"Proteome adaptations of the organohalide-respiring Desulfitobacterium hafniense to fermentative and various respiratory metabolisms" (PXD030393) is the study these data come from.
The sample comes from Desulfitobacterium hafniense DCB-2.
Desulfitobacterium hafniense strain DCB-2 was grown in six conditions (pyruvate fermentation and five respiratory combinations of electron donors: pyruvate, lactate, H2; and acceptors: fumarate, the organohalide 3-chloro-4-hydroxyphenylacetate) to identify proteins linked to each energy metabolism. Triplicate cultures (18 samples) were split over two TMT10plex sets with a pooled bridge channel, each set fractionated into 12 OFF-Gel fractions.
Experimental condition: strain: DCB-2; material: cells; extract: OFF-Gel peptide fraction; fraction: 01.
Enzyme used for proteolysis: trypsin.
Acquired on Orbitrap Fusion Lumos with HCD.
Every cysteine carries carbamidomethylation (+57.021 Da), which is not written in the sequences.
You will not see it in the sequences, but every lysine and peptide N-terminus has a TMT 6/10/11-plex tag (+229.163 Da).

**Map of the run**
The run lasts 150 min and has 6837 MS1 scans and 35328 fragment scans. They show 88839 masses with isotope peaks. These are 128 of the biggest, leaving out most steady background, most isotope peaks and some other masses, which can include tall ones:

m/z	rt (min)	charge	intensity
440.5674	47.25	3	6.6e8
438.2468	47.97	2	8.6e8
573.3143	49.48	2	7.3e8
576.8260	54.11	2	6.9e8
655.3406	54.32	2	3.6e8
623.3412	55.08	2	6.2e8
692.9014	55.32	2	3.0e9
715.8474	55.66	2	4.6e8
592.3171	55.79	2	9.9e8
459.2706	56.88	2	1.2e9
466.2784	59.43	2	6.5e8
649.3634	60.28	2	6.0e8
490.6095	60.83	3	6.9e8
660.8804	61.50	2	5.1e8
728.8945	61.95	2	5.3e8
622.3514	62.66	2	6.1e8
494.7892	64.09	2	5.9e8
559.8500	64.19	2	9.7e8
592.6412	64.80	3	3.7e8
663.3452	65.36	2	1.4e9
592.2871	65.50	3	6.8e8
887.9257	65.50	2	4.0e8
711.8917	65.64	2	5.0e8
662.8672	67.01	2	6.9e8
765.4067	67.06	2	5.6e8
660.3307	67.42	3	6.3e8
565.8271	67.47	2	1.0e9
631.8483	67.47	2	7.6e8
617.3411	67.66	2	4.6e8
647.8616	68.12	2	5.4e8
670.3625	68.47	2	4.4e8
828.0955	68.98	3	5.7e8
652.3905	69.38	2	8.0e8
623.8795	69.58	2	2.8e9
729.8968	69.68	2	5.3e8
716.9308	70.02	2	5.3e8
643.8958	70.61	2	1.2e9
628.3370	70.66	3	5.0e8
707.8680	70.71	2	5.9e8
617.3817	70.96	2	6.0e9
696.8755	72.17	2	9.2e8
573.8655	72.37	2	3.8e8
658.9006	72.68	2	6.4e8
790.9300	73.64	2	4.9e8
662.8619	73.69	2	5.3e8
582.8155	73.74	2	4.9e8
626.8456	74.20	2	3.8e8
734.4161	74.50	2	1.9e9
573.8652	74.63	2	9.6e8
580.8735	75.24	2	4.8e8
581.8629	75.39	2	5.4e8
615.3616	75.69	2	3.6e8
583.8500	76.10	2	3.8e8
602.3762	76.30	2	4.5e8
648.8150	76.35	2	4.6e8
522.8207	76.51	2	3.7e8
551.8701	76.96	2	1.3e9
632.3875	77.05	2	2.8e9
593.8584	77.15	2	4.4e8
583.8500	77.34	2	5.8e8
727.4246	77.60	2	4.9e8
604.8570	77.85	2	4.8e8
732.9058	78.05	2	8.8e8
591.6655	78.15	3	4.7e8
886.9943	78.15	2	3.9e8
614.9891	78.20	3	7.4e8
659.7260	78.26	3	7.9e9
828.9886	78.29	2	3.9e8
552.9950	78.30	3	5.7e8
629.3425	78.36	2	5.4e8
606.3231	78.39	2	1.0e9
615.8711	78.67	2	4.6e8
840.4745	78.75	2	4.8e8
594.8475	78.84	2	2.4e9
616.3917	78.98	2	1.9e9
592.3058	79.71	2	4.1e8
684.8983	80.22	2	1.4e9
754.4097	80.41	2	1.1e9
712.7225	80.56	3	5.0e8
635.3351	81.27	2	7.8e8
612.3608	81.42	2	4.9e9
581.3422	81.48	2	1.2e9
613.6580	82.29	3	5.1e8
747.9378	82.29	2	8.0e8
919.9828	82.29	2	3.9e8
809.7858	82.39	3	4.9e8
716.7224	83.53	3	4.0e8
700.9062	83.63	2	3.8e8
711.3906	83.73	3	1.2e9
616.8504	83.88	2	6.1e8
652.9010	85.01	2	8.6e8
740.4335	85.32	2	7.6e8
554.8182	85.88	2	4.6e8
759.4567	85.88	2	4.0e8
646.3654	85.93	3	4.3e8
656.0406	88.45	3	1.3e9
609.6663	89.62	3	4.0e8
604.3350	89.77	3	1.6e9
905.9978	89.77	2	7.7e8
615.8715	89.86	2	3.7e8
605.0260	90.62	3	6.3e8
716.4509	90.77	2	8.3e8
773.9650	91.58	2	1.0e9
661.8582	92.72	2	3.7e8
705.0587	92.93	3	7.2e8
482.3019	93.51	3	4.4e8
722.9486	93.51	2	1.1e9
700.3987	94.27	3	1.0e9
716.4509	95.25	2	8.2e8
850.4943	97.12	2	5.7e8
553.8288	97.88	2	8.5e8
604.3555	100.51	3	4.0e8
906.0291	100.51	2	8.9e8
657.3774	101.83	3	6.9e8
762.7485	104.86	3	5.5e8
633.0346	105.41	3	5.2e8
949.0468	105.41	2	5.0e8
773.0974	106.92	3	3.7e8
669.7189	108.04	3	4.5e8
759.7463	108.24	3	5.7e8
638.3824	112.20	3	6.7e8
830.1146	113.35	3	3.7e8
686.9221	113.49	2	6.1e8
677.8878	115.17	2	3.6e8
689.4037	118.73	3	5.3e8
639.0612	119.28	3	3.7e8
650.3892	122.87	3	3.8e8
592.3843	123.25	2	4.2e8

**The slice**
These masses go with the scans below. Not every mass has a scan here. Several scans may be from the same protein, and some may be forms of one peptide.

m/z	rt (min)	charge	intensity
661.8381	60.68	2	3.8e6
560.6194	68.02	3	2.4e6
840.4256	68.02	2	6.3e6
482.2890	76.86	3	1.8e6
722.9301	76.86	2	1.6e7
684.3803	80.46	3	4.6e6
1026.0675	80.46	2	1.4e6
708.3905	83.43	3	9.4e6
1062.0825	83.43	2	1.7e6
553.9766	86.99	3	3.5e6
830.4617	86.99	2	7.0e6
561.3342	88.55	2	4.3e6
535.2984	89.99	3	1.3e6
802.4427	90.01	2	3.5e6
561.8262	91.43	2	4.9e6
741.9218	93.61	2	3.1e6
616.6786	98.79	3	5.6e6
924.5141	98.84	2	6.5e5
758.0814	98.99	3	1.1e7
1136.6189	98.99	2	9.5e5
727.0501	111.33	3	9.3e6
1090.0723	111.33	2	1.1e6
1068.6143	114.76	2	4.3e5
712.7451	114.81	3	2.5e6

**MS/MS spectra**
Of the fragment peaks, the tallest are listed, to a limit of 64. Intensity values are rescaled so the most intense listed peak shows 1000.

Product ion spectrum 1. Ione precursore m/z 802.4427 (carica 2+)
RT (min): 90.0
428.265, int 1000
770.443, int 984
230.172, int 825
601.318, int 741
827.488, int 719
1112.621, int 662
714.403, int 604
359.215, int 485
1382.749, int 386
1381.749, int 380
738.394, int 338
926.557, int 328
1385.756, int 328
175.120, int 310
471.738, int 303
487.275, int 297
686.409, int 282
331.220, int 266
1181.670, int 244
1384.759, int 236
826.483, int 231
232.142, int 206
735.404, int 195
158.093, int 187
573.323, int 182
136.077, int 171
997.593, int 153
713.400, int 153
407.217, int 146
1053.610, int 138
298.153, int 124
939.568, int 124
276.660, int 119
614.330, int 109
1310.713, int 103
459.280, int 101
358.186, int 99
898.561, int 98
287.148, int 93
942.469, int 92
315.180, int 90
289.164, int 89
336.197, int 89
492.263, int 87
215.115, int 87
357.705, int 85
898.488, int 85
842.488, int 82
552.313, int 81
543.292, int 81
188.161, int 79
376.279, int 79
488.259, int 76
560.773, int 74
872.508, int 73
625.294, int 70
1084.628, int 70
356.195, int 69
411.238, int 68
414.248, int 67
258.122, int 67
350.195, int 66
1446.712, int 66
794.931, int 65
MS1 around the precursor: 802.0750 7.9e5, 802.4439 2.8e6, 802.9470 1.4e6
Best candidate: EQNILVADLM[+15.9949]GR (prob. 99%)
Annotated peaks:
428.265, int 1000 y4-CH4SO+
770.443, int 984 precursor-CH4SO++
230.172, int 825 whole tag
601.318, int 741 b3+
827.488, int 719 b5+
1112.621, int 662 b8+
714.403, int 604 b4+
359.215, int 485 b1+
1382.749, int 386 unknown
1381.749, int 380 unknown
738.394, int 338 unknown
926.557, int 328 b6+
1385.756, int 328 unknown
175.120, int 310 y1+
471.738, int 303 unknown
487.275, int 297 b2+
686.409, int 282 a4+
331.220, int 266 a1+
1181.670, int 244 y11-CH4SO+
1384.759, int 236 unknown
826.483, int 231 y8-CH4SO+
232.142, int 206 y2+
735.404, int 195 unknown
158.093, int 187 y1-NH3+
573.323, int 182 a3+
136.077, int 171 unknown
997.593, int 153 b7+
713.400, int 153 y7-CH4SO+
407.217, int 146 unknown
1053.610, int 138 y10-CH4SO+
298.153, int 124 unknown
939.568, int 124 y9-CH4SO+
276.660, int 119 unknown
614.330, int 109 y11-H2O++
1310.713, int 103 unknown
459.280, int 101 a2+
358.186, int 99 unknown
898.561, int 98 a6+
287.148, int 93 unknown
942.469, int 92 unknown
315.180, int 90 y3-CH4SO+
289.164, int 89 unknown
336.197, int 89 unknown
492.263, int 87 y4+
215.115, int 87 y2-NH3+
357.705, int 85 unknown
898.488, int 85 unknown
842.488, int 82 unknown
552.313, int 81 unknown
543.292, int 81 y5-CH4SO+
188.161, int 79 unknown
376.279, int 79 unknown
488.259, int 76 unknown
560.773, int 74 unknown
872.508, int 73 unknown
625.294, int 70 unknown
1084.628, int 70 a8+
356.195, int 69 QNI internal
411.238, int 68 unknown
414.248, int 67 unknown
258.122, int 67 unknown
350.195, int 66 unknown
1446.712, int 66 unknown
794.931, int 65 unknown

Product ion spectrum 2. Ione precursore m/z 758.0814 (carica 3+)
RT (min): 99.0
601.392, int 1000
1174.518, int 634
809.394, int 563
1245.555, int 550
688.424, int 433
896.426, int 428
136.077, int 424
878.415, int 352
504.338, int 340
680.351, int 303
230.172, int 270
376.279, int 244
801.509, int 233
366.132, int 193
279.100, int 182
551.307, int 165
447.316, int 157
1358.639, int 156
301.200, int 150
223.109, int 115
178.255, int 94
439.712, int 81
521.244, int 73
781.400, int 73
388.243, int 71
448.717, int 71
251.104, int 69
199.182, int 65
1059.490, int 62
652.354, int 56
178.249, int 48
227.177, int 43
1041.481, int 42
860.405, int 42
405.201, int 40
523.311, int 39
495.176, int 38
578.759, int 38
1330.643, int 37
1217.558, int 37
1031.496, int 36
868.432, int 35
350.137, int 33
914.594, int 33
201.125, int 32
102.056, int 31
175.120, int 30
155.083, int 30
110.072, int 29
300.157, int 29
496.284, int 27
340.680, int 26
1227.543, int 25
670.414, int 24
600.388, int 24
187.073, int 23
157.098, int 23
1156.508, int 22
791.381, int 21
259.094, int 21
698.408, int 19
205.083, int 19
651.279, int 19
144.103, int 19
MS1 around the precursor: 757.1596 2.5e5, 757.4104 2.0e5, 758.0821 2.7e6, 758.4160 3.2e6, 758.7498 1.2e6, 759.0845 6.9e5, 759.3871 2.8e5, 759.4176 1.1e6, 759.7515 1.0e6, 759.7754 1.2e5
Best candidate: GTYEESYDALILSPGAK (prob. 99%)
Annotated peaks:
601.392, int 1000 y4+
1174.518, int 634 b8+
809.394, int 563 b5+
1245.555, int 550 b9+
688.424, int 433 y5+
896.426, int 428 b6+
136.077, int 424 Y immonium
878.415, int 352 b6-H2O+
504.338, int 340 y3+
680.351, int 303 b4+
230.172, int 270 whole tag
376.279, int 244 y1+
801.509, int 233 y6+
366.132, int 193 SYD internal
279.100, int 182 YD internal
551.307, int 165 b3+
447.316, int 157 y2+
1358.639, int 156 b10+
301.200, int 150 y4++
223.109, int 115 SY-CO internal
178.255, int 94 unknown
439.712, int 81 unknown
521.244, int 73 unknown
781.400, int 73 a5+
388.243, int 71 b2+
448.717, int 71 unknown
251.104, int 69 SY internal
199.182, int 65 LI-CO internal
1059.490, int 62 b7+
652.354, int 56 a4+
178.249, int 48 unknown
227.177, int 43 LI internal
1041.481, int 42 b7-H2O+
860.405, int 42 unknown
405.201, int 40 unknown
523.311, int 39 a3+
495.176, int 38 ESYD internal
578.759, int 38 unknown
1330.643, int 37 a10+
1217.558, int 37 a9+
1031.496, int 36 a7+
868.432, int 35 a6+
350.137, int 33 YDA internal
914.594, int 33 y7+
201.125, int 32 LS internal
102.056, int 31 E immonium
175.120, int 30 unknown
155.083, int 30 PG internal
110.072, int 29 unknown
300.157, int 29 DAL internal
496.284, int 27 unknown
340.680, int 26 unknown
1227.543, int 25 b9-H2O+
670.414, int 24 y5-H2O+
600.388, int 24 unknown
187.073, int 23 DA internal
157.098, int 23 unknown
1156.508, int 22 b8-H2O+
791.381, int 21 b5-H2O+
259.094, int 21 EE internal
698.408, int 19 unknown
205.083, int 19 unknown
651.279, int 19 unknown
144.103, int 19 unknown

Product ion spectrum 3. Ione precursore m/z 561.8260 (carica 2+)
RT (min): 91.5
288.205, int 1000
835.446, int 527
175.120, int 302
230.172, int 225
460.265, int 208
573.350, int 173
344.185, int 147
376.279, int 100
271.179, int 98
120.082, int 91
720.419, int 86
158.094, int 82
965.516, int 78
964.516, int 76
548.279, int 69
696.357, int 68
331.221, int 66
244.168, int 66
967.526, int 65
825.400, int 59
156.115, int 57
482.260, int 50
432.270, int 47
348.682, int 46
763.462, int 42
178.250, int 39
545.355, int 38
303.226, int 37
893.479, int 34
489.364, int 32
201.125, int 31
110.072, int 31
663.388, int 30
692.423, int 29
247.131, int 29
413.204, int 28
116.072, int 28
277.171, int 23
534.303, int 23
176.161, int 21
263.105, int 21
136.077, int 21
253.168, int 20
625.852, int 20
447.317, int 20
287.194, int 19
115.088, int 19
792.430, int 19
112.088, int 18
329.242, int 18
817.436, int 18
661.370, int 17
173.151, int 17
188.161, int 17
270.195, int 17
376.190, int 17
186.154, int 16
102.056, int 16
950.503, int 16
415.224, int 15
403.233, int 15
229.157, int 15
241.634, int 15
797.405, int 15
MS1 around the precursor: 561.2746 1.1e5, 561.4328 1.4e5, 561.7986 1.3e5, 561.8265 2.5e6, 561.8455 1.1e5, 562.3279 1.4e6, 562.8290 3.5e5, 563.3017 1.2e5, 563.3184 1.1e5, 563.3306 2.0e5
Best candidate: TELFN[+0.9840]LR (prob. 99%)
Annotated peaks:
288.205, int 1000 y2+
835.446, int 527 b5+
175.120, int 302 y1+
230.172, int 225 whole tag
460.265, int 208 b2+
573.350, int 173 b3+
344.185, int 147 unknown
376.279, int 100 unknown
271.179, int 98 y2-NH3+
120.082, int 91 F immonium
720.419, int 86 b4+
158.094, int 82 y1-NH3+
965.516, int 78 unknown
964.516, int 76 unknown
548.279, int 69 unknown
696.357, int 68 unknown
331.221, int 66 b1+
244.168, int 66 unknown
967.526, int 65 unknown
825.400, int 59 unknown
156.115, int 57 unknown
482.260, int 50 unknown
432.270, int 47 a2+
348.682, int 46 unknown
763.462, int 42 unknown
178.250, int 39 unknown
545.355, int 38 a3+
303.226, int 37 a1+
893.479, int 34 unknown
489.364, int 32 unknown
201.125, int 31 unknown
110.072, int 31 unknown
663.388, int 30 y5+
692.423, int 29 a4+
247.131, int 29 unknown
413.204, int 28 unknown
116.072, int 28 unknown
277.171, int 23 unknown
534.303, int 23 unknown
176.161, int 21 unknown
263.105, int 21 FN[+0.9840] internal
136.077, int 21 unknown
253.168, int 20 unknown
625.852, int 20 unknown
447.317, int 20 unknown
287.194, int 19 unknown
115.088, int 19 unknown
792.430, int 19 y6+
112.088, int 18 R-NH3 immonium
329.242, int 18 unknown
817.436, int 18 b5-H2O+
661.370, int 17 unknown
173.151, int 17 unknown
188.161, int 17 unknown
270.195, int 17 y2-H2O+
376.190, int 17 LFN[+0.9840] internal
186.154, int 16 unknown
102.056, int 16 E immonium
950.503, int 16 unknown
415.224, int 15 unknown
403.233, int 15 y3+
229.157, int 15 unknown
241.634, int 15 unknown
797.405, int 15 unknown

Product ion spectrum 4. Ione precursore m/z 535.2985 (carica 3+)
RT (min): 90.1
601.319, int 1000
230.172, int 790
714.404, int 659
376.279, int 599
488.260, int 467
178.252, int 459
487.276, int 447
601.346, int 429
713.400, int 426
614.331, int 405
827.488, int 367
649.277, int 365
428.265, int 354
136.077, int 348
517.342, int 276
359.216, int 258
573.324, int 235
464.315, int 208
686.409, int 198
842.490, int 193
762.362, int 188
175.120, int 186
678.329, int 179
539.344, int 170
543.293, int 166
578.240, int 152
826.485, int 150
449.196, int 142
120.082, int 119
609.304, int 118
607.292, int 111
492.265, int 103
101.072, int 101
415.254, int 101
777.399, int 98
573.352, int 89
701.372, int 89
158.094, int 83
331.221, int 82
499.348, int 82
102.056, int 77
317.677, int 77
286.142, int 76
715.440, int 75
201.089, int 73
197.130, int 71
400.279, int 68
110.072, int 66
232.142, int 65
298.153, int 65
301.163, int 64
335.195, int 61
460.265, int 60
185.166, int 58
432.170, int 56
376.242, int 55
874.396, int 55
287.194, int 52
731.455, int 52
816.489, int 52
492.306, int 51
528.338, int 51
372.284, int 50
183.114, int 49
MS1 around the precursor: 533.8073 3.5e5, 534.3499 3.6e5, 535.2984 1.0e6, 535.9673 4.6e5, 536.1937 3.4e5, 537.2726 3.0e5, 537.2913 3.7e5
Same neutral mass as scan 1, at another charge and at about the same time. Shared peaks include scan 1's b1+, b2+, b3+, b4+, b5+, y1+, y2+ and y4+.
Best candidate: EQNILVADLM[+15.9949]GR (prob. 99%)
Annotated peaks:
601.319, int 1000 b3+
230.172, int 790 whole tag
714.404, int 659 b4+
376.279, int 599 unknown
488.260, int 467 unknown
178.252, int 459 unknown
487.276, int 447 b2+
601.346, int 429 unknown
713.400, int 426 y7-CH4SO+
614.331, int 405 y11-H2O++
827.488, int 367 b5+
649.277, int 365 unknown
428.265, int 354 y4-CH4SO+
136.077, int 348 unknown
517.342, int 276 unknown
359.216, int 258 b1+
573.324, int 235 a3+
464.315, int 208 unknown
686.409, int 198 a4+
842.490, int 193 unknown
762.362, int 188 unknown
175.120, int 186 y1+
678.329, int 179 y6+
539.344, int 170 unknown
543.293, int 166 y5-CH4SO+
578.240, int 152 unknown
826.485, int 150 y8-CH4SO+
449.196, int 142 unknown
120.082, int 119 unknown
609.304, int 118 unknown
607.292, int 111 y5+
492.265, int 103 y4+
101.072, int 101 Q immonium
415.254, int 101 unknown
777.399, int 98 y7+
573.352, int 89 unknown
701.372, int 89 unknown
158.094, int 83 y1-NH3+
331.221, int 82 a1+
499.348, int 82 unknown
102.056, int 77 E immonium
317.677, int 77 unknown
286.142, int 76 VAD internal
715.440, int 75 unknown
201.089, int 73 unknown
197.130, int 71 unknown
400.279, int 68 unknown
110.072, int 66 unknown
232.142, int 65 y2+
298.153, int 65 unknown
301.163, int 64 unknown
335.195, int 61 y9+++
460.265, int 60 unknown
185.166, int 58 unknown
432.170, int 56 unknown
376.242, int 55 unknown
874.396, int 55 unknown
287.194, int 52 unknown
731.455, int 52 unknown
816.489, int 52 unknown
492.306, int 51 unknown
528.338, int 51 unknown
372.284, int 50 unknown
183.114, int 49 unknown

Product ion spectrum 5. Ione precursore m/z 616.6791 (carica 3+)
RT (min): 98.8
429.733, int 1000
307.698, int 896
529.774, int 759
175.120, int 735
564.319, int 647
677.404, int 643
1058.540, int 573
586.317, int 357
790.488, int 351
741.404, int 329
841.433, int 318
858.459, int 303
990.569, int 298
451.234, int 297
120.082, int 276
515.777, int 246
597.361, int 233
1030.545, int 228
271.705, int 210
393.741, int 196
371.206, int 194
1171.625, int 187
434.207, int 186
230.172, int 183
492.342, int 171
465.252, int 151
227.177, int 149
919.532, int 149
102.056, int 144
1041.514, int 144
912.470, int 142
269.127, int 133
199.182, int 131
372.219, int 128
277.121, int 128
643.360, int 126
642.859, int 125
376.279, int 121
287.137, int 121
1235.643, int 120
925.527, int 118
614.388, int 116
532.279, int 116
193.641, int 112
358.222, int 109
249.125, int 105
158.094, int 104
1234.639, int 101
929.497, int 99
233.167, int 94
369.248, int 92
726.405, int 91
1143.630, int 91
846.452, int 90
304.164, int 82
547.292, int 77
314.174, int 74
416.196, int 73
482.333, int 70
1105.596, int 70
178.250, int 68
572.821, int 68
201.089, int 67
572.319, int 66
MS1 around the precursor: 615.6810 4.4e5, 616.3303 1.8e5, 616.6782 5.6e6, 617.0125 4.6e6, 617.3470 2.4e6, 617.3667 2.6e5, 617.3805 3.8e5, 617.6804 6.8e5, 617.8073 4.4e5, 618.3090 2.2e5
Best candidate: RLDEDAEIILFER (prob. 99%)
Annotated peaks:
429.733, int 1000 b5++
307.698, int 896 b3++
529.774, int 759 b7++
175.120, int 735 y1+
564.319, int 647 y4+
677.404, int 643 y5+
1058.540, int 573 b7+
586.317, int 357 b8++
790.488, int 351 y6+
741.404, int 329 unknown
841.433, int 318 b5-NH3+
858.459, int 303 b5+
990.569, int 298 y8+
451.234, int 297 y3+
120.082, int 276 F immonium
515.777, int 246 unknown
597.361, int 233 b3-NH3+
1030.545, int 228 a7+
271.705, int 210 unknown
393.741, int 196 unknown
371.206, int 194 unknown
1171.625, int 187 b8+
434.207, int 186 y3-NH3+
230.172, int 183 whole tag
492.342, int 171 unknown
465.252, int 151 b6++
227.177, int 149 II internal
919.532, int 149 y7+
102.056, int 144 E immonium
1041.514, int 144 b7-NH3+
912.470, int 142 b6-NH3+
269.127, int 133 unknown
199.182, int 131 II-CO internal
372.219, int 128 b4++
277.121, int 128 FE internal
643.360, int 126 b9++ M+1
642.859, int 125 b9++
376.279, int 121 unknown
287.137, int 121 y2-NH3+
1235.643, int 120 y10+ M+1
925.527, int 118 unknown
614.388, int 116 b3+
532.279, int 116 unknown
193.641, int 112 b1++
358.222, int 109 unknown
249.125, int 105 FE-CO internal
158.094, int 104 y1-NH3+
1234.639, int 101 y10+
929.497, int 99 b6+
233.167, int 94 unknown
369.248, int 92 unknown
726.405, int 91 b4-NH3+
1143.630, int 91 a8+
846.452, int 90 unknown
304.164, int 82 y2+
547.292, int 77 y4-NH3+
314.174, int 74 AEI internal
416.196, int 73 unknown
482.333, int 70 b2-NH3+
1105.596, int 70 y9+
178.250, int 68 unknown
572.821, int 68 unknown
201.089, int 67 AE internal
572.319, int 66 unknown

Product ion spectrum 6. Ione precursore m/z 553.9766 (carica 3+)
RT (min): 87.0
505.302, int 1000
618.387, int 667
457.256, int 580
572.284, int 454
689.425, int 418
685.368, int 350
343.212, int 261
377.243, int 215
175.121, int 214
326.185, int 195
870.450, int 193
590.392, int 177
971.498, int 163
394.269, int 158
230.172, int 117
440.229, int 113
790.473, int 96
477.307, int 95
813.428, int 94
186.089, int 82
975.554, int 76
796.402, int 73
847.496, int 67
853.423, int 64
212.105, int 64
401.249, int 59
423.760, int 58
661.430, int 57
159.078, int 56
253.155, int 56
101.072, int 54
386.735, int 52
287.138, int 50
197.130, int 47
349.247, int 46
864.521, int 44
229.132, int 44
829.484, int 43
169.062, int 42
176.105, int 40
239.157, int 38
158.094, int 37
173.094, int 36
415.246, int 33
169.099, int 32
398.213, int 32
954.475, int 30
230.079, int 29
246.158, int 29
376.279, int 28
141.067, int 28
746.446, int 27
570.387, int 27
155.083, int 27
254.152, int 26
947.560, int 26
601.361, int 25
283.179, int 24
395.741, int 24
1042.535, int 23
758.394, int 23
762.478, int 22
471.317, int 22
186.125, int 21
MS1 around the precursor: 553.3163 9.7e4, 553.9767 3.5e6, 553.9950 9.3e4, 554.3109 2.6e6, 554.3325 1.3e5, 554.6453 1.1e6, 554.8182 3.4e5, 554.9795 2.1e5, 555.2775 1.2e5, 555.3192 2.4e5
Best candidate: FQLATGQLDNPAR (prob. 99%)
Annotated peaks:
505.302, int 1000 b2+
618.387, int 667 b3+
457.256, int 580 y4+
572.284, int 454 y5+
689.425, int 418 b4+
685.368, int 350 y6+
343.212, int 261 y3+
377.243, int 215 b1+
175.121, int 214 y1+
326.185, int 195 y3-NH3+
870.450, int 193 y8+
590.392, int 177 a3+
971.498, int 163 y9+
394.269, int 158 unknown
230.172, int 117 whole tag
440.229, int 113 y4-NH3+
790.473, int 96 b5+
477.307, int 95 a2+
813.428, int 94 y7+
186.089, int 82 GQ internal
975.554, int 76 b7+
796.402, int 73 y7-NH3+
847.496, int 67 b6+
853.423, int 64 y8-NH3+
212.105, int 64 NP internal
401.249, int 59 unknown
423.760, int 58 unknown
661.430, int 57 a4+
159.078, int 56 TG internal
253.155, int 56 unknown
101.072, int 54 Q immonium
386.735, int 52 unknown
287.138, int 50 TGQ internal
197.130, int 47 unknown
349.247, int 46 a1+
864.521, int 44 unknown
229.132, int 44 y4++
829.484, int 43 b6-H2O+
169.062, int 42 unknown
176.105, int 40 unknown
239.157, int 38 unknown
158.094, int 37 y1-NH3+
173.094, int 36 AT internal
415.246, int 33 unknown
169.099, int 32 PA internal
398.213, int 32 y7-H2O++
954.475, int 30 y9-NH3+
230.079, int 29 DN internal
246.158, int 29 y2+
376.279, int 28 unknown
141.067, int 28 TG-H2O internal
746.446, int 27 unknown
570.387, int 27 unknown
155.083, int 27 AT-H2O internal
254.152, int 26 unknown
947.560, int 26 a7+
601.361, int 25 b3-NH3+
283.179, int 24 unknown
395.741, int 24 unknown
1042.535, int 23 y10+
758.394, int 23 unknown
762.478, int 22 a5+
471.317, int 22 unknown
186.125, int 21 unknown

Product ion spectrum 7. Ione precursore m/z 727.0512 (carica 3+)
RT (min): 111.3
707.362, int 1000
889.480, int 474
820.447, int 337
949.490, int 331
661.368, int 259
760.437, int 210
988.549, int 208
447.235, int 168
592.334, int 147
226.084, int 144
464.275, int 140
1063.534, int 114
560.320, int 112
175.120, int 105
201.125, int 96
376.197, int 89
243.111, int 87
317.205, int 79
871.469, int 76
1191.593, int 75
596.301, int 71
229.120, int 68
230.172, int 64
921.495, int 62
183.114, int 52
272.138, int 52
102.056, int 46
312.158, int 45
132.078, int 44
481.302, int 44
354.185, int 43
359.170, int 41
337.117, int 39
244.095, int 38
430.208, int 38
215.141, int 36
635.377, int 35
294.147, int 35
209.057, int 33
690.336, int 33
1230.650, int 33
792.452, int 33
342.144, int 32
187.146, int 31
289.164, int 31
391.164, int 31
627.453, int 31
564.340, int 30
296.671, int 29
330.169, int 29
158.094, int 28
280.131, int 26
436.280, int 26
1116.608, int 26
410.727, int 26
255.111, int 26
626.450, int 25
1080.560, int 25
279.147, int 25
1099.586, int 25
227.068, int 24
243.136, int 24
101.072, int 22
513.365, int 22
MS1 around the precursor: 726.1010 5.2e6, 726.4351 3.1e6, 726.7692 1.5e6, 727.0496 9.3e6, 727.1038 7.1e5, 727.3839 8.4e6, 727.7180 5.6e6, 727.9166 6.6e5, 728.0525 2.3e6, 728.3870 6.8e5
Best candidate: SFQDLENQVEVTLASNR (prob. 99%)
Annotated peaks:
707.362, int 1000 b4+
889.480, int 474 y8+
820.447, int 337 b5+
949.490, int 331 b6+
661.368, int 259 y6+
760.437, int 210 y7+
988.549, int 208 y9+
447.235, int 168 y4+
592.334, int 147 b3+
226.084, int 144 unknown
464.275, int 140 b2+
1063.534, int 114 b7+
560.320, int 112 y5+
175.120, int 105 y1+
201.125, int 96 VT internal
376.197, int 89 y3+
243.111, int 87 NQ internal
317.205, int 79 b1+
871.469, int 76 y8-H2O+
1191.593, int 75 b8+
596.301, int 71 unknown
229.120, int 68 DL internal
230.172, int 64 whole tag
921.495, int 62 a6+
183.114, int 52 VT-H2O internal
272.138, int 52 y2-NH3+
102.056, int 46 E immonium
312.158, int 45 EVT-H2O internal
132.078, int 44 unknown
481.302, int 44 unknown
354.185, int 43 unknown
359.170, int 41 y3-NH3+
337.117, int 39 unknown
244.095, int 38 QD internal
430.208, int 38 y4-NH3+
215.141, int 36 TL internal
635.377, int 35 unknown
294.147, int 35 unknown
209.057, int 33 unknown
690.336, int 33 b4-NH3+
1230.650, int 33 y11+
792.452, int 33 a5+
342.144, int 32 unknown
187.146, int 31 TL-CO internal
289.164, int 31 y2+
391.164, int 31 FQD internal
627.453, int 31 unknown
564.340, int 30 a3+
296.671, int 29 unknown
330.169, int 29 EVT internal
158.094, int 28 y1-NH3+
280.131, int 26 unknown
436.280, int 26 a2+
1116.608, int 26 y10+
410.727, int 26 unknown
255.111, int 26 unknown
626.450, int 25 unknown
1080.560, int 25 unknown
279.147, int 25 unknown
1099.586, int 25 y10-NH3+
227.068, int 24 unknown
243.136, int 24 LE internal
101.072, int 22 Q immonium
513.365, int 22 unknown

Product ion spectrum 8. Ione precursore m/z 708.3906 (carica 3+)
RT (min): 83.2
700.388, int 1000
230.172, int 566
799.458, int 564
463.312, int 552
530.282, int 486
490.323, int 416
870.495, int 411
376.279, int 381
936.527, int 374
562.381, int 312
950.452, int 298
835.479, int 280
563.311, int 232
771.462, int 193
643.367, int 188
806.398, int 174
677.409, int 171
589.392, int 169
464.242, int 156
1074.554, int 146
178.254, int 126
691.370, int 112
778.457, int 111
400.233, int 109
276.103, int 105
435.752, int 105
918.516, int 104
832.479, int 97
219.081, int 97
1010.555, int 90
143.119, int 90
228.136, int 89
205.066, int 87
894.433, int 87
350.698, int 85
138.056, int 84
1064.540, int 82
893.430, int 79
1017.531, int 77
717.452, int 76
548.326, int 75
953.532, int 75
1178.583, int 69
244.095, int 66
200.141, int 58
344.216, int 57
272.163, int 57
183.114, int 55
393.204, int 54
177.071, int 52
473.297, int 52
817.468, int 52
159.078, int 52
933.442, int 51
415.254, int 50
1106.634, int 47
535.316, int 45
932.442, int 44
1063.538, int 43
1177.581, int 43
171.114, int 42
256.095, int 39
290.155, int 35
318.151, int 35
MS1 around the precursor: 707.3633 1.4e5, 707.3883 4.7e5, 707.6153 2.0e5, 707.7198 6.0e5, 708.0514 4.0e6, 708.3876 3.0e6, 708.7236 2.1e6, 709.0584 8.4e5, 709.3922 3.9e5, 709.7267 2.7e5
Best candidate: NADIGVAM[+15.9949]GITGTDVSK (prob. 99%)
Annotated peaks:
700.388, int 1000 b5+
230.172, int 566 whole tag
799.458, int 564 b6+
463.312, int 552 y2+
530.282, int 486 b3+
490.323, int 416 unknown
870.495, int 411 b7+
376.279, int 381 y1+
936.527, int 374 y7+
562.381, int 312 y3+
950.452, int 298 unknown
835.479, int 280 y6+
563.311, int 232 unknown
771.462, int 193 a6+
643.367, int 188 b4+
806.398, int 174 unknown
677.409, int 171 y4+
589.392, int 169 unknown
464.242, int 156 unknown
1074.554, int 146 b9+
178.254, int 126 unknown
691.370, int 112 unknown
778.457, int 111 y5+
400.233, int 109 unknown
276.103, int 105 AM[+15.9949]G internal
435.752, int 105 unknown
918.516, int 104 y7-H2O+
832.479, int 97 unknown
219.081, int 97 AM[+15.9949] internal
1010.555, int 90 b9-CH4SO+
143.119, int 90 IG-CO internal
228.136, int 89 GVA internal
205.066, int 87 M[+15.9949]G internal
894.433, int 87 unknown
350.698, int 85 unknown
138.056, int 84 unknown
1064.540, int 82 unknown
893.430, int 79 unknown
1017.531, int 77 b8+
717.452, int 76 unknown
548.326, int 75 unknown
953.532, int 75 b8-CH4SO+
1178.583, int 69 unknown
244.095, int 66 unknown
200.141, int 58 unknown
344.216, int 57 b1+
272.163, int 57 GIT internal
183.114, int 55 unknown
393.204, int 54 unknown
177.071, int 52 M[+15.9949]G-CO internal
473.297, int 52 unknown
817.468, int 52 y6-H2O+
159.078, int 52 TG internal
933.442, int 51 unknown
415.254, int 50 b2+
1106.634, int 47 y9+
535.316, int 45 unknown
932.442, int 44 unknown
1063.538, int 43 unknown
1177.581, int 43 unknown
171.114, int 42 IG internal
256.095, int 39 unknown
290.155, int 35 unknown
318.151, int 35 VAM[+15.9949] internal

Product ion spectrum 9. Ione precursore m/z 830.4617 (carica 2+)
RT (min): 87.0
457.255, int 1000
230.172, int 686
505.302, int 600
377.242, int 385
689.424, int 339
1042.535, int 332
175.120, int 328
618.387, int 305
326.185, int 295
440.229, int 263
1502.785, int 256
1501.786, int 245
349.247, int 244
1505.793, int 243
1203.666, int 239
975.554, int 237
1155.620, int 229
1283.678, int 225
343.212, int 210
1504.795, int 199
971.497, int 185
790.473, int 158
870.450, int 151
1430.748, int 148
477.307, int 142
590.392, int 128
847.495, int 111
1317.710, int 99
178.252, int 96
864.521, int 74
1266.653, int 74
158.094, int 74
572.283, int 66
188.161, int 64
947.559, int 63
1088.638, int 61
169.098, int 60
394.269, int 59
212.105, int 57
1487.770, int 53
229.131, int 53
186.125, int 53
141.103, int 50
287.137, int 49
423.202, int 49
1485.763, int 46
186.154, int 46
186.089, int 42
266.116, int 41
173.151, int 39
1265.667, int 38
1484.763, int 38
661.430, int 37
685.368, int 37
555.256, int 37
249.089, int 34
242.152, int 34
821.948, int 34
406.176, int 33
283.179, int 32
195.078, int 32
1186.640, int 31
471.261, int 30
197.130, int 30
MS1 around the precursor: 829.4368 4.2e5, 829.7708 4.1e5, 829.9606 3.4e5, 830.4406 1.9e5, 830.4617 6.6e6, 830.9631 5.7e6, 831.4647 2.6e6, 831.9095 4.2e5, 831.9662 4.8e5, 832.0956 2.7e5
The same neutral mass as scan 6, in a different charge state and at about the same time. The peaks in common include that scan's y1+, y3+, y4+, y5+, y6+, y8+, y9+ and y10+.
Best candidate: FQLATGQLDNPAR (prob. 99%)
Annotated peaks:
457.255, int 1000 y4+
230.172, int 686 whole tag
505.302, int 600 b2+
377.242, int 385 b1+
689.424, int 339 b4+
1042.535, int 332 y10+
175.120, int 328 y1+
618.387, int 305 b3+
326.185, int 295 y3-NH3+
440.229, int 263 y4-NH3+
1502.785, int 256 unknown
1501.786, int 245 unknown
349.247, int 244 a1+
1505.793, int 243 unknown
1203.666, int 239 b9+
975.554, int 237 b7+
1155.620, int 229 y11+
1283.678, int 225 y12+
343.212, int 210 y3+
1504.795, int 199 unknown
971.497, int 185 y9+
790.473, int 158 b5+
870.450, int 151 y8+
1430.748, int 148 unknown
477.307, int 142 a2+
590.392, int 128 a3+
847.495, int 111 b6+
1317.710, int 99 b10+
178.252, int 96 unknown
864.521, int 74 unknown
1266.653, int 74 y12-NH3+
158.094, int 74 y1-NH3+
572.283, int 66 y5+
188.161, int 64 unknown
947.559, int 63 a7+
1088.638, int 61 b8+
169.098, int 60 PA internal
394.269, int 59 unknown
212.105, int 57 NP internal
1487.770, int 53 unknown
229.131, int 53 y2-NH3+
186.125, int 53 unknown
141.103, int 50 PA-CO internal
287.137, int 49 TGQ internal
423.202, int 49 unknown
1485.763, int 46 unknown
186.154, int 46 unknown
186.089, int 42 GQ internal
266.116, int 41 unknown
173.151, int 39 unknown
1265.667, int 38 y12-H2O+
1484.763, int 38 unknown
661.430, int 37 a4+
685.368, int 37 y6+
555.256, int 37 y5-NH3+
249.089, int 34 unknown
242.152, int 34 QL internal
821.948, int 34 precursor-NH3++
406.176, int 33 unknown
283.179, int 32 unknown
195.078, int 32 unknown
1186.640, int 31 b9-NH3+
471.261, int 30 unknown
197.130, int 30 unknown

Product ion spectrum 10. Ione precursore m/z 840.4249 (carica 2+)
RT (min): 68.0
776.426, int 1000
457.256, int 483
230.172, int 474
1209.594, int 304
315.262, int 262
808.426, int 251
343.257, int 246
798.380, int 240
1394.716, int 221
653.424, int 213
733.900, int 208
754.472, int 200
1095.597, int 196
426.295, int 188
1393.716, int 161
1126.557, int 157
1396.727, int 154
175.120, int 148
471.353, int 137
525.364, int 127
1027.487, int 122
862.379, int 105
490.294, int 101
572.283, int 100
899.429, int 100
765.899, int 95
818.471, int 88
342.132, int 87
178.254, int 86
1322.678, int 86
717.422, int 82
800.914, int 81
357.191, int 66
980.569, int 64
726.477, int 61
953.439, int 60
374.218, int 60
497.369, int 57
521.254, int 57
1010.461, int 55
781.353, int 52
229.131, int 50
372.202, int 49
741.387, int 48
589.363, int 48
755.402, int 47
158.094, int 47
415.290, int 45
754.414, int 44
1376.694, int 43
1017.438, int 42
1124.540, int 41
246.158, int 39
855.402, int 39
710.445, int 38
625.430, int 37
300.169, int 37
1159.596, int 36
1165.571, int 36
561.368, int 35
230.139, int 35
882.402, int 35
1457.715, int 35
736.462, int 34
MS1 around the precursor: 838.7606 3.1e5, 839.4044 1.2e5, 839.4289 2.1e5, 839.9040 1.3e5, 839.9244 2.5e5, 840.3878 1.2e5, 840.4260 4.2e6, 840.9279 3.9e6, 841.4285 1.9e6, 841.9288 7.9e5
Best candidate: LM[+15.9949]VQTPEDM[+15.9949]QAR (prob. 99%)
Annotated peaks:
776.426, int 1000 unknown
457.256, int 483 y4-CH4SO+
230.172, int 474 whole tag
1209.594, int 304 unknown
315.262, int 262 a1+
808.426, int 251 precursor-CH4SO++
343.257, int 246 b1+
798.380, int 240 y7-CH4SO+
1394.716, int 221 unknown
653.424, int 213 b4-CH4SO+
733.900, int 208 unknown
754.472, int 200 b5-CH4SO+
1095.597, int 196 b8-CH4SO+
426.295, int 188 b2-CH4SO+
1393.716, int 161 unknown
1126.557, int 157 y10-CH4SO+
1396.727, int 154 unknown
175.120, int 148 y1+
471.353, int 137 unknown
525.364, int 127 b3-CH4SO+
1027.487, int 122 y9-CH4SO+
862.379, int 105 y7+
490.294, int 101 b2+
572.283, int 100 y5-CH4SO+
899.429, int 100 y8-CH4SO+
765.899, int 95 unknown
818.471, int 88 b5+
342.132, int 87 unknown
178.254, int 86 unknown
1322.678, int 86 unknown
717.422, int 82 b4+
800.914, int 81 unknown
357.191, int 66 y3-NH3+
980.569, int 64 b7-CH4SO+
726.477, int 61 unknown
953.439, int 60 unknown
374.218, int 60 y3+
497.369, int 57 unknown
521.254, int 57 y4+
1010.461, int 55 unknown
781.353, int 52 unknown
229.131, int 50 y2-NH3+
372.202, int 49 unknown
741.387, int 48 unknown
589.363, int 48 b3+
755.402, int 47 unknown
158.094, int 47 y1-NH3+
415.290, int 45 unknown
754.414, int 44 unknown
1376.694, int 43 unknown
1017.438, int 42 unknown
1124.540, int 41 unknown
246.158, int 39 y2+
855.402, int 39 unknown
710.445, int 38 unknown
625.430, int 37 unknown
300.169, int 37 unknown
1159.596, int 36 b8+
1165.571, int 36 unknown
561.368, int 35 a3+
230.139, int 35 unknown
882.402, int 35 unknown
1457.715, int 35 unknown
736.462, int 34 unknown

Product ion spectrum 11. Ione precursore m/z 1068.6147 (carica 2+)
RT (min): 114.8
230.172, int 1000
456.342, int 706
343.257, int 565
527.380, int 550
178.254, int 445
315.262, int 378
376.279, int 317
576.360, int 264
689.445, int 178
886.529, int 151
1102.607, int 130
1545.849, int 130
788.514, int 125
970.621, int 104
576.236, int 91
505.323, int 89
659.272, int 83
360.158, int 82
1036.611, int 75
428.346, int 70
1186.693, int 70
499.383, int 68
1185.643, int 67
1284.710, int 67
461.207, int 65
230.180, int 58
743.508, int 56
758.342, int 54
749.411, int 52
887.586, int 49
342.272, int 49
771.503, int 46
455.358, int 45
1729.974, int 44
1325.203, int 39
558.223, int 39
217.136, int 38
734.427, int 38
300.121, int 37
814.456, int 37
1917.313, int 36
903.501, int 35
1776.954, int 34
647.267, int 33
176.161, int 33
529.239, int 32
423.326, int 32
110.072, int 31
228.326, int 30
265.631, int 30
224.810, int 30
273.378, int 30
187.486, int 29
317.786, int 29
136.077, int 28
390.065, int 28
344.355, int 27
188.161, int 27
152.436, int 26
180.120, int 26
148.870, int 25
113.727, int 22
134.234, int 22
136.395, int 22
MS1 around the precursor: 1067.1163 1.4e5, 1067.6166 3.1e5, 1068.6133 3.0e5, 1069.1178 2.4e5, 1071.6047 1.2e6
Best candidate: ILAPFDTDM[+15.9949]VVLAEK (prob. 99%)
Annotated peaks:
230.172, int 1000 whole tag
456.342, int 706 b2+
343.257, int 565 b1+
527.380, int 550 b3+
178.254, int 445 unknown
315.262, int 378 a1+
376.279, int 317 y1+
576.360, int 264 y3+
689.445, int 178 y4+
886.529, int 151 b6+
1102.607, int 130 b8+
1545.849, int 130 y12-CH4SO+
788.514, int 125 y5+
970.621, int 104 y7-CH4SO+
576.236, int 91 PFDTD internal
505.323, int 89 y2+
659.272, int 83 unknown
360.158, int 82 PFD internal
1036.611, int 75 precursor-CH4SO++
428.346, int 70 a2+
1186.693, int 70 y9-CH4SO+
499.383, int 68 a3+
1185.643, int 67 b9-CH4SO+
1284.710, int 67 b10-CH4SO+
461.207, int 65 PFDT internal
230.180, int 58 unknown
743.508, int 56 a5+
758.342, int 54 unknown
749.411, int 52 unknown
887.586, int 49 y6+
342.272, int 49 unknown
771.503, int 46 b5+
455.358, int 45 unknown
1729.974, int 44 y14-CH4SO+
1325.203, int 39 unknown
558.223, int 39 unknown
217.136, int 38 unknown
734.427, int 38 unknown
300.121, int 37 unknown
814.456, int 37 unknown
1917.313, int 36 unknown
903.501, int 35 unknown
1776.954, int 34 y14-NH3+
647.267, int 33 unknown
176.161, int 33 unknown
529.239, int 32 unknown
423.326, int 32 unknown
110.072, int 31 unknown
228.326, int 30 unknown
265.631, int 30 unknown
224.810, int 30 unknown
273.378, int 30 unknown
187.486, int 29 unknown
317.786, int 29 unknown
136.077, int 28 unknown
390.065, int 28 unknown
344.355, int 27 unknown
188.161, int 27 unknown
152.436, int 26 unknown
180.120, int 26 unknown
148.870, int 25 unknown
113.727, int 22 unknown
134.234, int 22 unknown
136.395, int 22 unknown

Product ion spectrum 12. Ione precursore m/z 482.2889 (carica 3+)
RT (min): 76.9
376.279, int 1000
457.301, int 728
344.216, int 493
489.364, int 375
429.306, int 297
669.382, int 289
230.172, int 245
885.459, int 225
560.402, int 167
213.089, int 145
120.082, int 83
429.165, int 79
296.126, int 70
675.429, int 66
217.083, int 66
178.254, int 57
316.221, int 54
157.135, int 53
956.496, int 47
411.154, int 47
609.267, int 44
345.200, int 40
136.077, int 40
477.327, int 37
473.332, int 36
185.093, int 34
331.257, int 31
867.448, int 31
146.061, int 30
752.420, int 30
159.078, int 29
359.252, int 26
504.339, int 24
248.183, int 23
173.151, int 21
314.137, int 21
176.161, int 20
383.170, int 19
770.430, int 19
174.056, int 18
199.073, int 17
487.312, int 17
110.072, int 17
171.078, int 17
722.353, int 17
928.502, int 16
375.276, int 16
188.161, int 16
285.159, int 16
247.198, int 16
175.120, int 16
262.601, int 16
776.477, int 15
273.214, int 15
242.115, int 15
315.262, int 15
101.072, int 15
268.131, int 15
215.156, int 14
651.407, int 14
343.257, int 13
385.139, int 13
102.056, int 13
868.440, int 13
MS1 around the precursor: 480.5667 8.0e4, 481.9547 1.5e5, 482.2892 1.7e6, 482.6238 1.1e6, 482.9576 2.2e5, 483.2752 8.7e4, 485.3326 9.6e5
Best candidate: NIPDTDAIK (prob. 99%)
Annotated peaks:
376.279, int 1000 y1+
457.301, int 728 b2+
344.216, int 493 b1+
489.364, int 375 y2+
429.306, int 297 a2+
669.382, int 289 b4+
230.172, int 245 whole tag
885.459, int 225 b6+
560.402, int 167 y3+
213.089, int 145 PD internal
120.082, int 83 unknown
429.165, int 79 PDTD internal
296.126, int 70 PDT-H2O internal
675.429, int 66 y4+
217.083, int 66 DT internal
178.254, int 57 unknown
316.221, int 54 a1+
157.135, int 53 unknown
956.496, int 47 b7+
411.154, int 47 unknown
609.267, int 44 unknown
345.200, int 40 unknown
136.077, int 40 unknown
477.327, int 37 unknown
473.332, int 36 unknown
185.093, int 34 PD-CO internal
331.257, int 31 unknown
867.448, int 31 b6-H2O+
146.061, int 30 unknown
752.420, int 30 b5-H2O+
159.078, int 29 unknown
359.252, int 26 y1-NH3+
504.339, int 24 unknown
248.183, int 23 unknown
173.151, int 21 unknown
314.137, int 21 PDT internal
176.161, int 20 unknown
383.170, int 19 unknown
770.430, int 19 b5+
174.056, int 18 unknown
199.073, int 17 DT-H2O internal
487.312, int 17 unknown
110.072, int 17 unknown
171.078, int 17 unknown
722.353, int 17 unknown
928.502, int 16 a7+
375.276, int 16 unknown
188.161, int 16 unknown
285.159, int 16 unknown
247.198, int 16 unknown
175.120, int 16 unknown
262.601, int 16 unknown
776.477, int 15 y5+
273.214, int 15 unknown
242.115, int 15 unknown
315.262, int 15 unknown
101.072, int 15 unknown
268.131, int 15 unknown
215.156, int 14 unknown
651.407, int 14 unknown
343.257, int 13 unknown
385.139, int 13 unknown
102.056, int 13 unknown
868.440, int 13 b6-NH3+

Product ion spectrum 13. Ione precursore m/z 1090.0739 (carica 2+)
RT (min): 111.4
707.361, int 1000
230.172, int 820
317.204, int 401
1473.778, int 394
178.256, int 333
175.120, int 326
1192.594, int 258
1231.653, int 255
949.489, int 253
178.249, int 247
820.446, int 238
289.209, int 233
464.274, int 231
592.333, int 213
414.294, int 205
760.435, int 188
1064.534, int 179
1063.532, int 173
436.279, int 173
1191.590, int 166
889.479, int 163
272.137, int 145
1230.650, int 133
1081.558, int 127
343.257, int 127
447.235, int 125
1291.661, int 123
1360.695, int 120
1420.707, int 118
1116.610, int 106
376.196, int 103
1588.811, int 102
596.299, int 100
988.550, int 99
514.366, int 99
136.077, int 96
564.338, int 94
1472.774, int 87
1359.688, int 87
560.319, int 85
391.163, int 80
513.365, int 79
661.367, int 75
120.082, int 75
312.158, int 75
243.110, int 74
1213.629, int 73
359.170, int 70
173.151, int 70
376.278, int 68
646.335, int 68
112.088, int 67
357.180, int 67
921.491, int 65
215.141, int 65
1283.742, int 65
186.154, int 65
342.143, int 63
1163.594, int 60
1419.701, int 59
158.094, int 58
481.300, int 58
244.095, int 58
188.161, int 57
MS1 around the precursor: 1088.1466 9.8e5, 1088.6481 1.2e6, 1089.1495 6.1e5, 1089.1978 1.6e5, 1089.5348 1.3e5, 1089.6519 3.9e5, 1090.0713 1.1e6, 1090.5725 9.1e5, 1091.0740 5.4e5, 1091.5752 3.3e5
The same neutral mass as scan 7, in a different charge state and at about the same time. Recurring here: scan 7's y4+, y5+, y6+, y7+, y8+, y9+, y10+ and y11+.
Best candidate: SFQDLENQVEVTLASNR (prob. 99%)
Annotated peaks:
707.361, int 1000 b4+
230.172, int 820 whole tag
317.204, int 401 b1+
1473.778, int 394 unknown
178.256, int 333 unknown
175.120, int 326 y1+
1192.594, int 258 unknown
1231.653, int 255 unknown
949.489, int 253 b6+
178.249, int 247 unknown
820.446, int 238 b5+
289.209, int 233 a1+
464.274, int 231 b2+
592.333, int 213 b3+
414.294, int 205 unknown
760.435, int 188 y7+
1064.534, int 179 b7+ M+1
1063.532, int 173 b7+
436.279, int 173 a2+
1191.590, int 166 b8+
889.479, int 163 y8+
272.137, int 145 y2-NH3+
1230.650, int 133 y11+
1081.558, int 127 precursor-NH3++
343.257, int 127 unknown
447.235, int 125 y4+
1291.661, int 123 unknown
1360.695, int 120 y12+ M+1
1420.707, int 118 unknown
1116.610, int 106 y10+
376.196, int 103 y3+
1588.811, int 102 unknown
596.299, int 100 unknown
988.550, int 99 y9+
514.366, int 99 unknown
136.077, int 96 unknown
564.338, int 94 a3+
1472.774, int 87 y13+
1359.688, int 87 y12+
560.319, int 85 y5+
391.163, int 80 FQD internal
513.365, int 79 unknown
661.367, int 75 y6+
120.082, int 75 F immonium
312.158, int 75 unknown
243.110, int 74 NQ internal
1213.629, int 73 y11-NH3+
359.170, int 70 y3-NH3+
173.151, int 70 unknown
376.278, int 68 unknown
646.335, int 68 unknown
112.088, int 67 R-NH3 immonium
357.180, int 67 QDL internal
921.491, int 65 a6+
215.141, int 65 TL internal
1283.742, int 65 unknown
186.154, int 65 unknown
342.143, int 63 unknown
1163.594, int 60 a8+
1419.701, int 59 b10+
158.094, int 58 y1-NH3+
481.300, int 58 unknown
244.095, int 58 QD internal
188.161, int 57 unknown

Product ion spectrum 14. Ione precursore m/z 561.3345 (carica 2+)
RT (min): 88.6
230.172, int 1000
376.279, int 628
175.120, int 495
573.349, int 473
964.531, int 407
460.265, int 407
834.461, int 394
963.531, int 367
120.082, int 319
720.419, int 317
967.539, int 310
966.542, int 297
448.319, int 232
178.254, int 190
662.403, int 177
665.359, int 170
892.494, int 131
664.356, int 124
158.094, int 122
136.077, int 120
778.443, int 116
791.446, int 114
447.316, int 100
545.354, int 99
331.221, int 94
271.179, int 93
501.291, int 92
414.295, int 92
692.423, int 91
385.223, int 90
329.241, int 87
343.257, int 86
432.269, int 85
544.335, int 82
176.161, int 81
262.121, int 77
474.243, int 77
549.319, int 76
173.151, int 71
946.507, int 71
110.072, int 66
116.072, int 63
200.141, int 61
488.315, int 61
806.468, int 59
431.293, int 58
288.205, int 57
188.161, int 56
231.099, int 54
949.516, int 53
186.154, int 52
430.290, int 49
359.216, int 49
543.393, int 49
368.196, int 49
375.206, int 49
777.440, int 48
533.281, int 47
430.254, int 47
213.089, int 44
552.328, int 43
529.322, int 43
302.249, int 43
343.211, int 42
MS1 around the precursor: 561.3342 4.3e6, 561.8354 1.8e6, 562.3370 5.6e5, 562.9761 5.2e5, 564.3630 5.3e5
Compared with scan 3, this peptide measures about 0.98 Da lighter. Recurring here: scan 3's b1+, b2+, b3+, b4+, y1+ and y2+. Moved by the same mass: scan 3's b5+ to 834.46, y5+ to 662.40, y6+ to 791.45.
Best candidate: TELFNLR (prob. 99%)
Annotated peaks:
230.172, int 1000 whole tag
376.279, int 628 unknown
175.120, int 495 y1+
573.349, int 473 b3+
964.531, int 407 unknown
460.265, int 407 b2+
834.461, int 394 b5+
963.531, int 367 unknown
120.082, int 319 F immonium
720.419, int 317 b4+
967.539, int 310 unknown
966.542, int 297 unknown
448.319, int 232 unknown
178.254, int 190 unknown
662.403, int 177 y5+
665.359, int 170 unknown
892.494, int 131 unknown
664.356, int 124 unknown
158.094, int 122 y1-NH3+
136.077, int 120 unknown
778.443, int 116 unknown
791.446, int 114 y6+
447.316, int 100 unknown
545.354, int 99 a3+
331.221, int 94 b1+
271.179, int 93 y2-NH3+
501.291, int 92 unknown
414.295, int 92 unknown
692.423, int 91 a4+
385.223, int 90 y3-NH3+
329.241, int 87 unknown
343.257, int 86 unknown
432.269, int 85 a2+
544.335, int 82 unknown
176.161, int 81 unknown
262.121, int 77 unknown
474.243, int 77 unknown
549.319, int 76 y4+
173.151, int 71 unknown
946.507, int 71 unknown
110.072, int 66 unknown
116.072, int 63 unknown
200.141, int 61 unknown
488.315, int 61 unknown
806.468, int 59 a5+
431.293, int 58 unknown
288.205, int 57 y2+
188.161, int 56 unknown
231.099, int 54 unknown
949.516, int 53 unknown
186.154, int 52 unknown
430.290, int 49 unknown
359.216, int 49 unknown
543.393, int 49 unknown
368.196, int 49 unknown
375.206, int 49 LFN internal
777.440, int 48 unknown
533.281, int 47 unknown
430.254, int 47 unknown
213.089, int 44 unknown
552.328, int 43 precursor-H2O++
529.322, int 43 unknown
302.249, int 43 unknown
343.211, int 42 unknown

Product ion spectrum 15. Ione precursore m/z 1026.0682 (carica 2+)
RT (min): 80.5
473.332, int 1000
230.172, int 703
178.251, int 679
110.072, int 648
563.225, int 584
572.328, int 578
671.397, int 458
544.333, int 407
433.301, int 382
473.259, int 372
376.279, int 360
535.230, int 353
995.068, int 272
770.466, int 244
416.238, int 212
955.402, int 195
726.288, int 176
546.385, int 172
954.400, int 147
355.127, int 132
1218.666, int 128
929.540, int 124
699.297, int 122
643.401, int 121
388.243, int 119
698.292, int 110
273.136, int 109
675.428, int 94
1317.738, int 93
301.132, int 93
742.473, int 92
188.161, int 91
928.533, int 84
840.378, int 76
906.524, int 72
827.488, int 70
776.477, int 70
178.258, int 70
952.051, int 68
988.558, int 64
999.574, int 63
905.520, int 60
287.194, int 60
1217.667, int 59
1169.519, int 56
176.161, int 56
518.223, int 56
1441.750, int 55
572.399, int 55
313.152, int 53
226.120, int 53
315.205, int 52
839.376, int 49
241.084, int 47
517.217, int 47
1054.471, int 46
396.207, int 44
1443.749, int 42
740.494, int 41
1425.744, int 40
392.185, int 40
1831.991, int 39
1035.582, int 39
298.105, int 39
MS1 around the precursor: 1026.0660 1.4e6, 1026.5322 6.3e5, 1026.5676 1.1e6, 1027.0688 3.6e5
Best candidate: GEGVVVGTAM[+15.9949]ETEIGK (prob. 99%)
Annotated peaks:
473.332, int 1000 unknown
230.172, int 703 whole tag
178.251, int 679 unknown
110.072, int 648 unknown
563.225, int 584 unknown
572.328, int 578 b4+
671.397, int 458 b5+
544.333, int 407 a4+
433.301, int 382 y2+
473.259, int 372 b3+
376.279, int 360 y1+
535.230, int 353 unknown
995.068, int 272 unknown
770.466, int 244 b6+
416.238, int 212 b2+
955.402, int 195 unknown
726.288, int 176 unknown
546.385, int 172 y3+
954.400, int 147 unknown
355.127, int 132 unknown
1218.666, int 128 unknown
929.540, int 124 unknown
699.297, int 122 unknown
643.401, int 121 a5+
388.243, int 119 a2+
698.292, int 110 unknown
273.136, int 109 unknown
675.428, int 94 y4+
1317.738, int 93 unknown
301.132, int 93 unknown
742.473, int 92 a6+
188.161, int 91 unknown
928.533, int 84 b8+
840.378, int 76 unknown
906.524, int 72 unknown
827.488, int 70 b7+
776.477, int 70 y5+
178.258, int 70 unknown
952.051, int 68 unknown
988.558, int 64 y7-CH4SO+
999.574, int 63 b9+
905.520, int 60 y6+
287.194, int 60 b1+
1217.667, int 59 y10-CH4SO+
1169.519, int 56 unknown
176.161, int 56 unknown
518.223, int 56 unknown
1441.750, int 55 b13-CH4SO+
572.399, int 55 unknown
313.152, int 53 unknown
226.120, int 53 unknown
315.205, int 52 unknown
839.376, int 49 unknown
241.084, int 47 unknown
517.217, int 47 unknown
1054.471, int 46 unknown
396.207, int 44 unknown
1443.749, int 42 unknown
740.494, int 41 unknown
1425.744, int 40 unknown
392.185, int 40 unknown
1831.991, int 39 unknown
1035.582, int 39 unknown
298.105, int 39 unknown

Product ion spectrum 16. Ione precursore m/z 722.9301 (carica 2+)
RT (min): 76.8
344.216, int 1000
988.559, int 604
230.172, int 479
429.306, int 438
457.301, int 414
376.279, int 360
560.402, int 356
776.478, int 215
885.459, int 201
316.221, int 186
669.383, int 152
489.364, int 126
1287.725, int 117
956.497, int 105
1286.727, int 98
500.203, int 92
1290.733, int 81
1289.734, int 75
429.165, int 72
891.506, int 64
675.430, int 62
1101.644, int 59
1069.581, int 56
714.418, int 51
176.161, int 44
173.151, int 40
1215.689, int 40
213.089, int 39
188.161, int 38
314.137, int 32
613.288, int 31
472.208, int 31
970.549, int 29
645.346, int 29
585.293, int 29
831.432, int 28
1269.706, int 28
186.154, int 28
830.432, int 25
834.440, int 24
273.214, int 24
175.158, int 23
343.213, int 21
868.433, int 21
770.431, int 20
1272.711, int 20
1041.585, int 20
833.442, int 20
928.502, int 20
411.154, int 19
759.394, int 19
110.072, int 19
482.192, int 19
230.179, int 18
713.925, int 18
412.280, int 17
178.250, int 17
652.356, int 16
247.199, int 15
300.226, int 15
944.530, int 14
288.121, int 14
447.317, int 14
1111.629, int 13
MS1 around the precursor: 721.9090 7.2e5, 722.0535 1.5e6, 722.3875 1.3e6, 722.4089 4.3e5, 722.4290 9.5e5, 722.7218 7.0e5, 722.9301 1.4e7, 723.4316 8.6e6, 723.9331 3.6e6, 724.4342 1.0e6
Same neutral mass as scan 12, at another charge and at about the same time. The peaks in common include scan 12's b5+, b6+, b7+, y1+, y2+, y3+, y4+ and y5+.
Best candidate: NIPDTDAIK (prob. 99%)
Annotated peaks:
344.216, int 1000 b1+
988.559, int 604 y7+
230.172, int 479 whole tag
429.306, int 438 a2+
457.301, int 414 b2+
376.279, int 360 y1+
560.402, int 356 y3+
776.478, int 215 y5+
885.459, int 201 b6+
316.221, int 186 a1+
669.383, int 152 b4+
489.364, int 126 y2+
1287.725, int 117 unknown
956.497, int 105 b7+
1286.727, int 98 unknown
500.203, int 92 PDTDA internal
1290.733, int 81 unknown
1289.734, int 75 unknown
429.165, int 72 PDTD internal
891.506, int 64 y6+
675.430, int 62 y4+
1101.644, int 59 y8+
1069.581, int 56 b8+
714.418, int 51 precursor-NH3++
176.161, int 44 unknown
173.151, int 40 unknown
1215.689, int 40 unknown
213.089, int 39 PD internal
188.161, int 38 unknown
314.137, int 32 PDT internal
613.288, int 31 PDTDAI internal
472.208, int 31 unknown
970.549, int 29 y7-H2O+
645.346, int 29 unknown
585.293, int 29 unknown
831.432, int 28 unknown
1269.706, int 28 unknown
186.154, int 28 unknown
830.432, int 25 unknown
834.440, int 24 unknown
273.214, int 24 unknown
175.158, int 23 unknown
343.213, int 21 unknown
868.433, int 21 b6-NH3+
770.431, int 20 b5+
1272.711, int 20 unknown
1041.585, int 20 a8+
833.442, int 20 unknown
928.502, int 20 a7+
411.154, int 19 unknown
759.394, int 19 unknown
110.072, int 19 unknown
482.192, int 19 unknown
230.179, int 18 unknown
713.925, int 18 precursor-H2O++
412.280, int 17 unknown
178.250, int 17 unknown
652.356, int 16 b4-NH3+
247.199, int 15 unknown
300.226, int 15 unknown
944.530, int 14 unknown
288.121, int 14 TDA internal
447.317, int 14 unknown
1111.629, int 13 unknown

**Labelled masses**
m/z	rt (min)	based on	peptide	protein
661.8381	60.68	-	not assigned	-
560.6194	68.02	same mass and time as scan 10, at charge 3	LM[+15.9949]VQTPEDM[+15.9949]QAR	FAD-dependent pyridine nucleotide-disulphide oxidoreductase (B8FP32)
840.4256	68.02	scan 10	LM[+15.9949]VQTPEDM[+15.9949]QAR	FAD-dependent pyridine nucleotide-disulphide oxidoreductase (B8FP32)
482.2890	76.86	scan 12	NIPDTDAIK	FAD-dependent pyridine nucleotide-disulphide oxidoreductase (B8FP32)
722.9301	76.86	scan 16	NIPDTDAIK	FAD-dependent pyridine nucleotide-disulphide oxidoreductase (B8FP32)
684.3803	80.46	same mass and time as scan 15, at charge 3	GEGVVVGTAM[+15.9949]ETEIGK	P-type Ca(2+) transporter (B8FTH5)
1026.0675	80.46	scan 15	GEGVVVGTAM[+15.9949]ETEIGK	P-type Ca(2+) transporter (B8FTH5)
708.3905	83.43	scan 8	NADIGVAM[+15.9949]GITGTDVSK	P-type Ca(2+) transporter (B8FTH5)
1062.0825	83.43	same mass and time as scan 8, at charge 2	NADIGVAM[+15.9949]GITGTDVSK	P-type Ca(2+) transporter (B8FTH5)
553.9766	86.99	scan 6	FQLATGQLDNPAR	rpmC
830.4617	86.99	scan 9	FQLATGQLDNPAR	rpmC
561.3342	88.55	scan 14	TELFNLR	rpmC
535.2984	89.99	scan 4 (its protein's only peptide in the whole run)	EQNILVADLM[+15.9949]GR	gatD (rests on one peptide)
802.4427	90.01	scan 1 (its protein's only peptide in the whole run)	EQNILVADLM[+15.9949]GR	gatD (rests on one peptide)
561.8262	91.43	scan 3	TELFN[+0.9840]LR	rpmC
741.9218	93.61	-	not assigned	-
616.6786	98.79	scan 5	RLDEDAEIILFER	FAD-dependent pyridine nucleotide-disulphide oxidoreductase (B8FP32)
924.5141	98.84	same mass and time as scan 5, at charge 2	RLDEDAEIILFER	FAD-dependent pyridine nucleotide-disulphide oxidoreductase (B8FP32)
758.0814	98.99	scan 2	GTYEESYDALILSPGAK	FAD-dependent pyridine nucleotide-disulphide oxidoreductase (B8FP32)
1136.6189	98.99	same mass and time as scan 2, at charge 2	GTYEESYDALILSPGAK	FAD-dependent pyridine nucleotide-disulphide oxidoreductase (B8FP32)
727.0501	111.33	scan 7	SFQDLENQVEVTLASNR	FAD-dependent pyridine nucleotide-disulphide oxidoreductase (B8FP32)
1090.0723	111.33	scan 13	SFQDLENQVEVTLASNR	FAD-dependent pyridine nucleotide-disulphide oxidoreductase (B8FP32)
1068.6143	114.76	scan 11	ILAPFDTDM[+15.9949]VVLAEK	FAD-dependent pyridine nucleotide-disulphide oxidoreductase (B8FP32)
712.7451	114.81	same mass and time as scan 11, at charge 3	ILAPFDTDM[+15.9949]VVLAEK	FAD-dependent pyridine nucleotide-disulphide oxidoreductase (B8FP32)

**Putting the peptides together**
- Scans 2, 5, 7, 10, 11, 12, 13 and 16: 6 peptides of FAD-dependent pyridine nucleotide-disulphide oxidoreductase (Dhaf_1505, B8FP32). These scans cover residues 23-35, 60-71, 100-116, 135-143, 186-200 and 217-233 of its 581 residues.
- Scans 3, 6, 9 and 14: 2 peptides of Large ribosomal subunit protein uL29 (rpmC, B8G1X4). These scans cover residues 23-42 of its 67 residues.
- Scans 8 and 15: 2 peptides of P-type Ca(2+) transporter (Dhaf_2380, B8FTH5). These scans cover residues 204-219 and 623-639 of its 882 residues.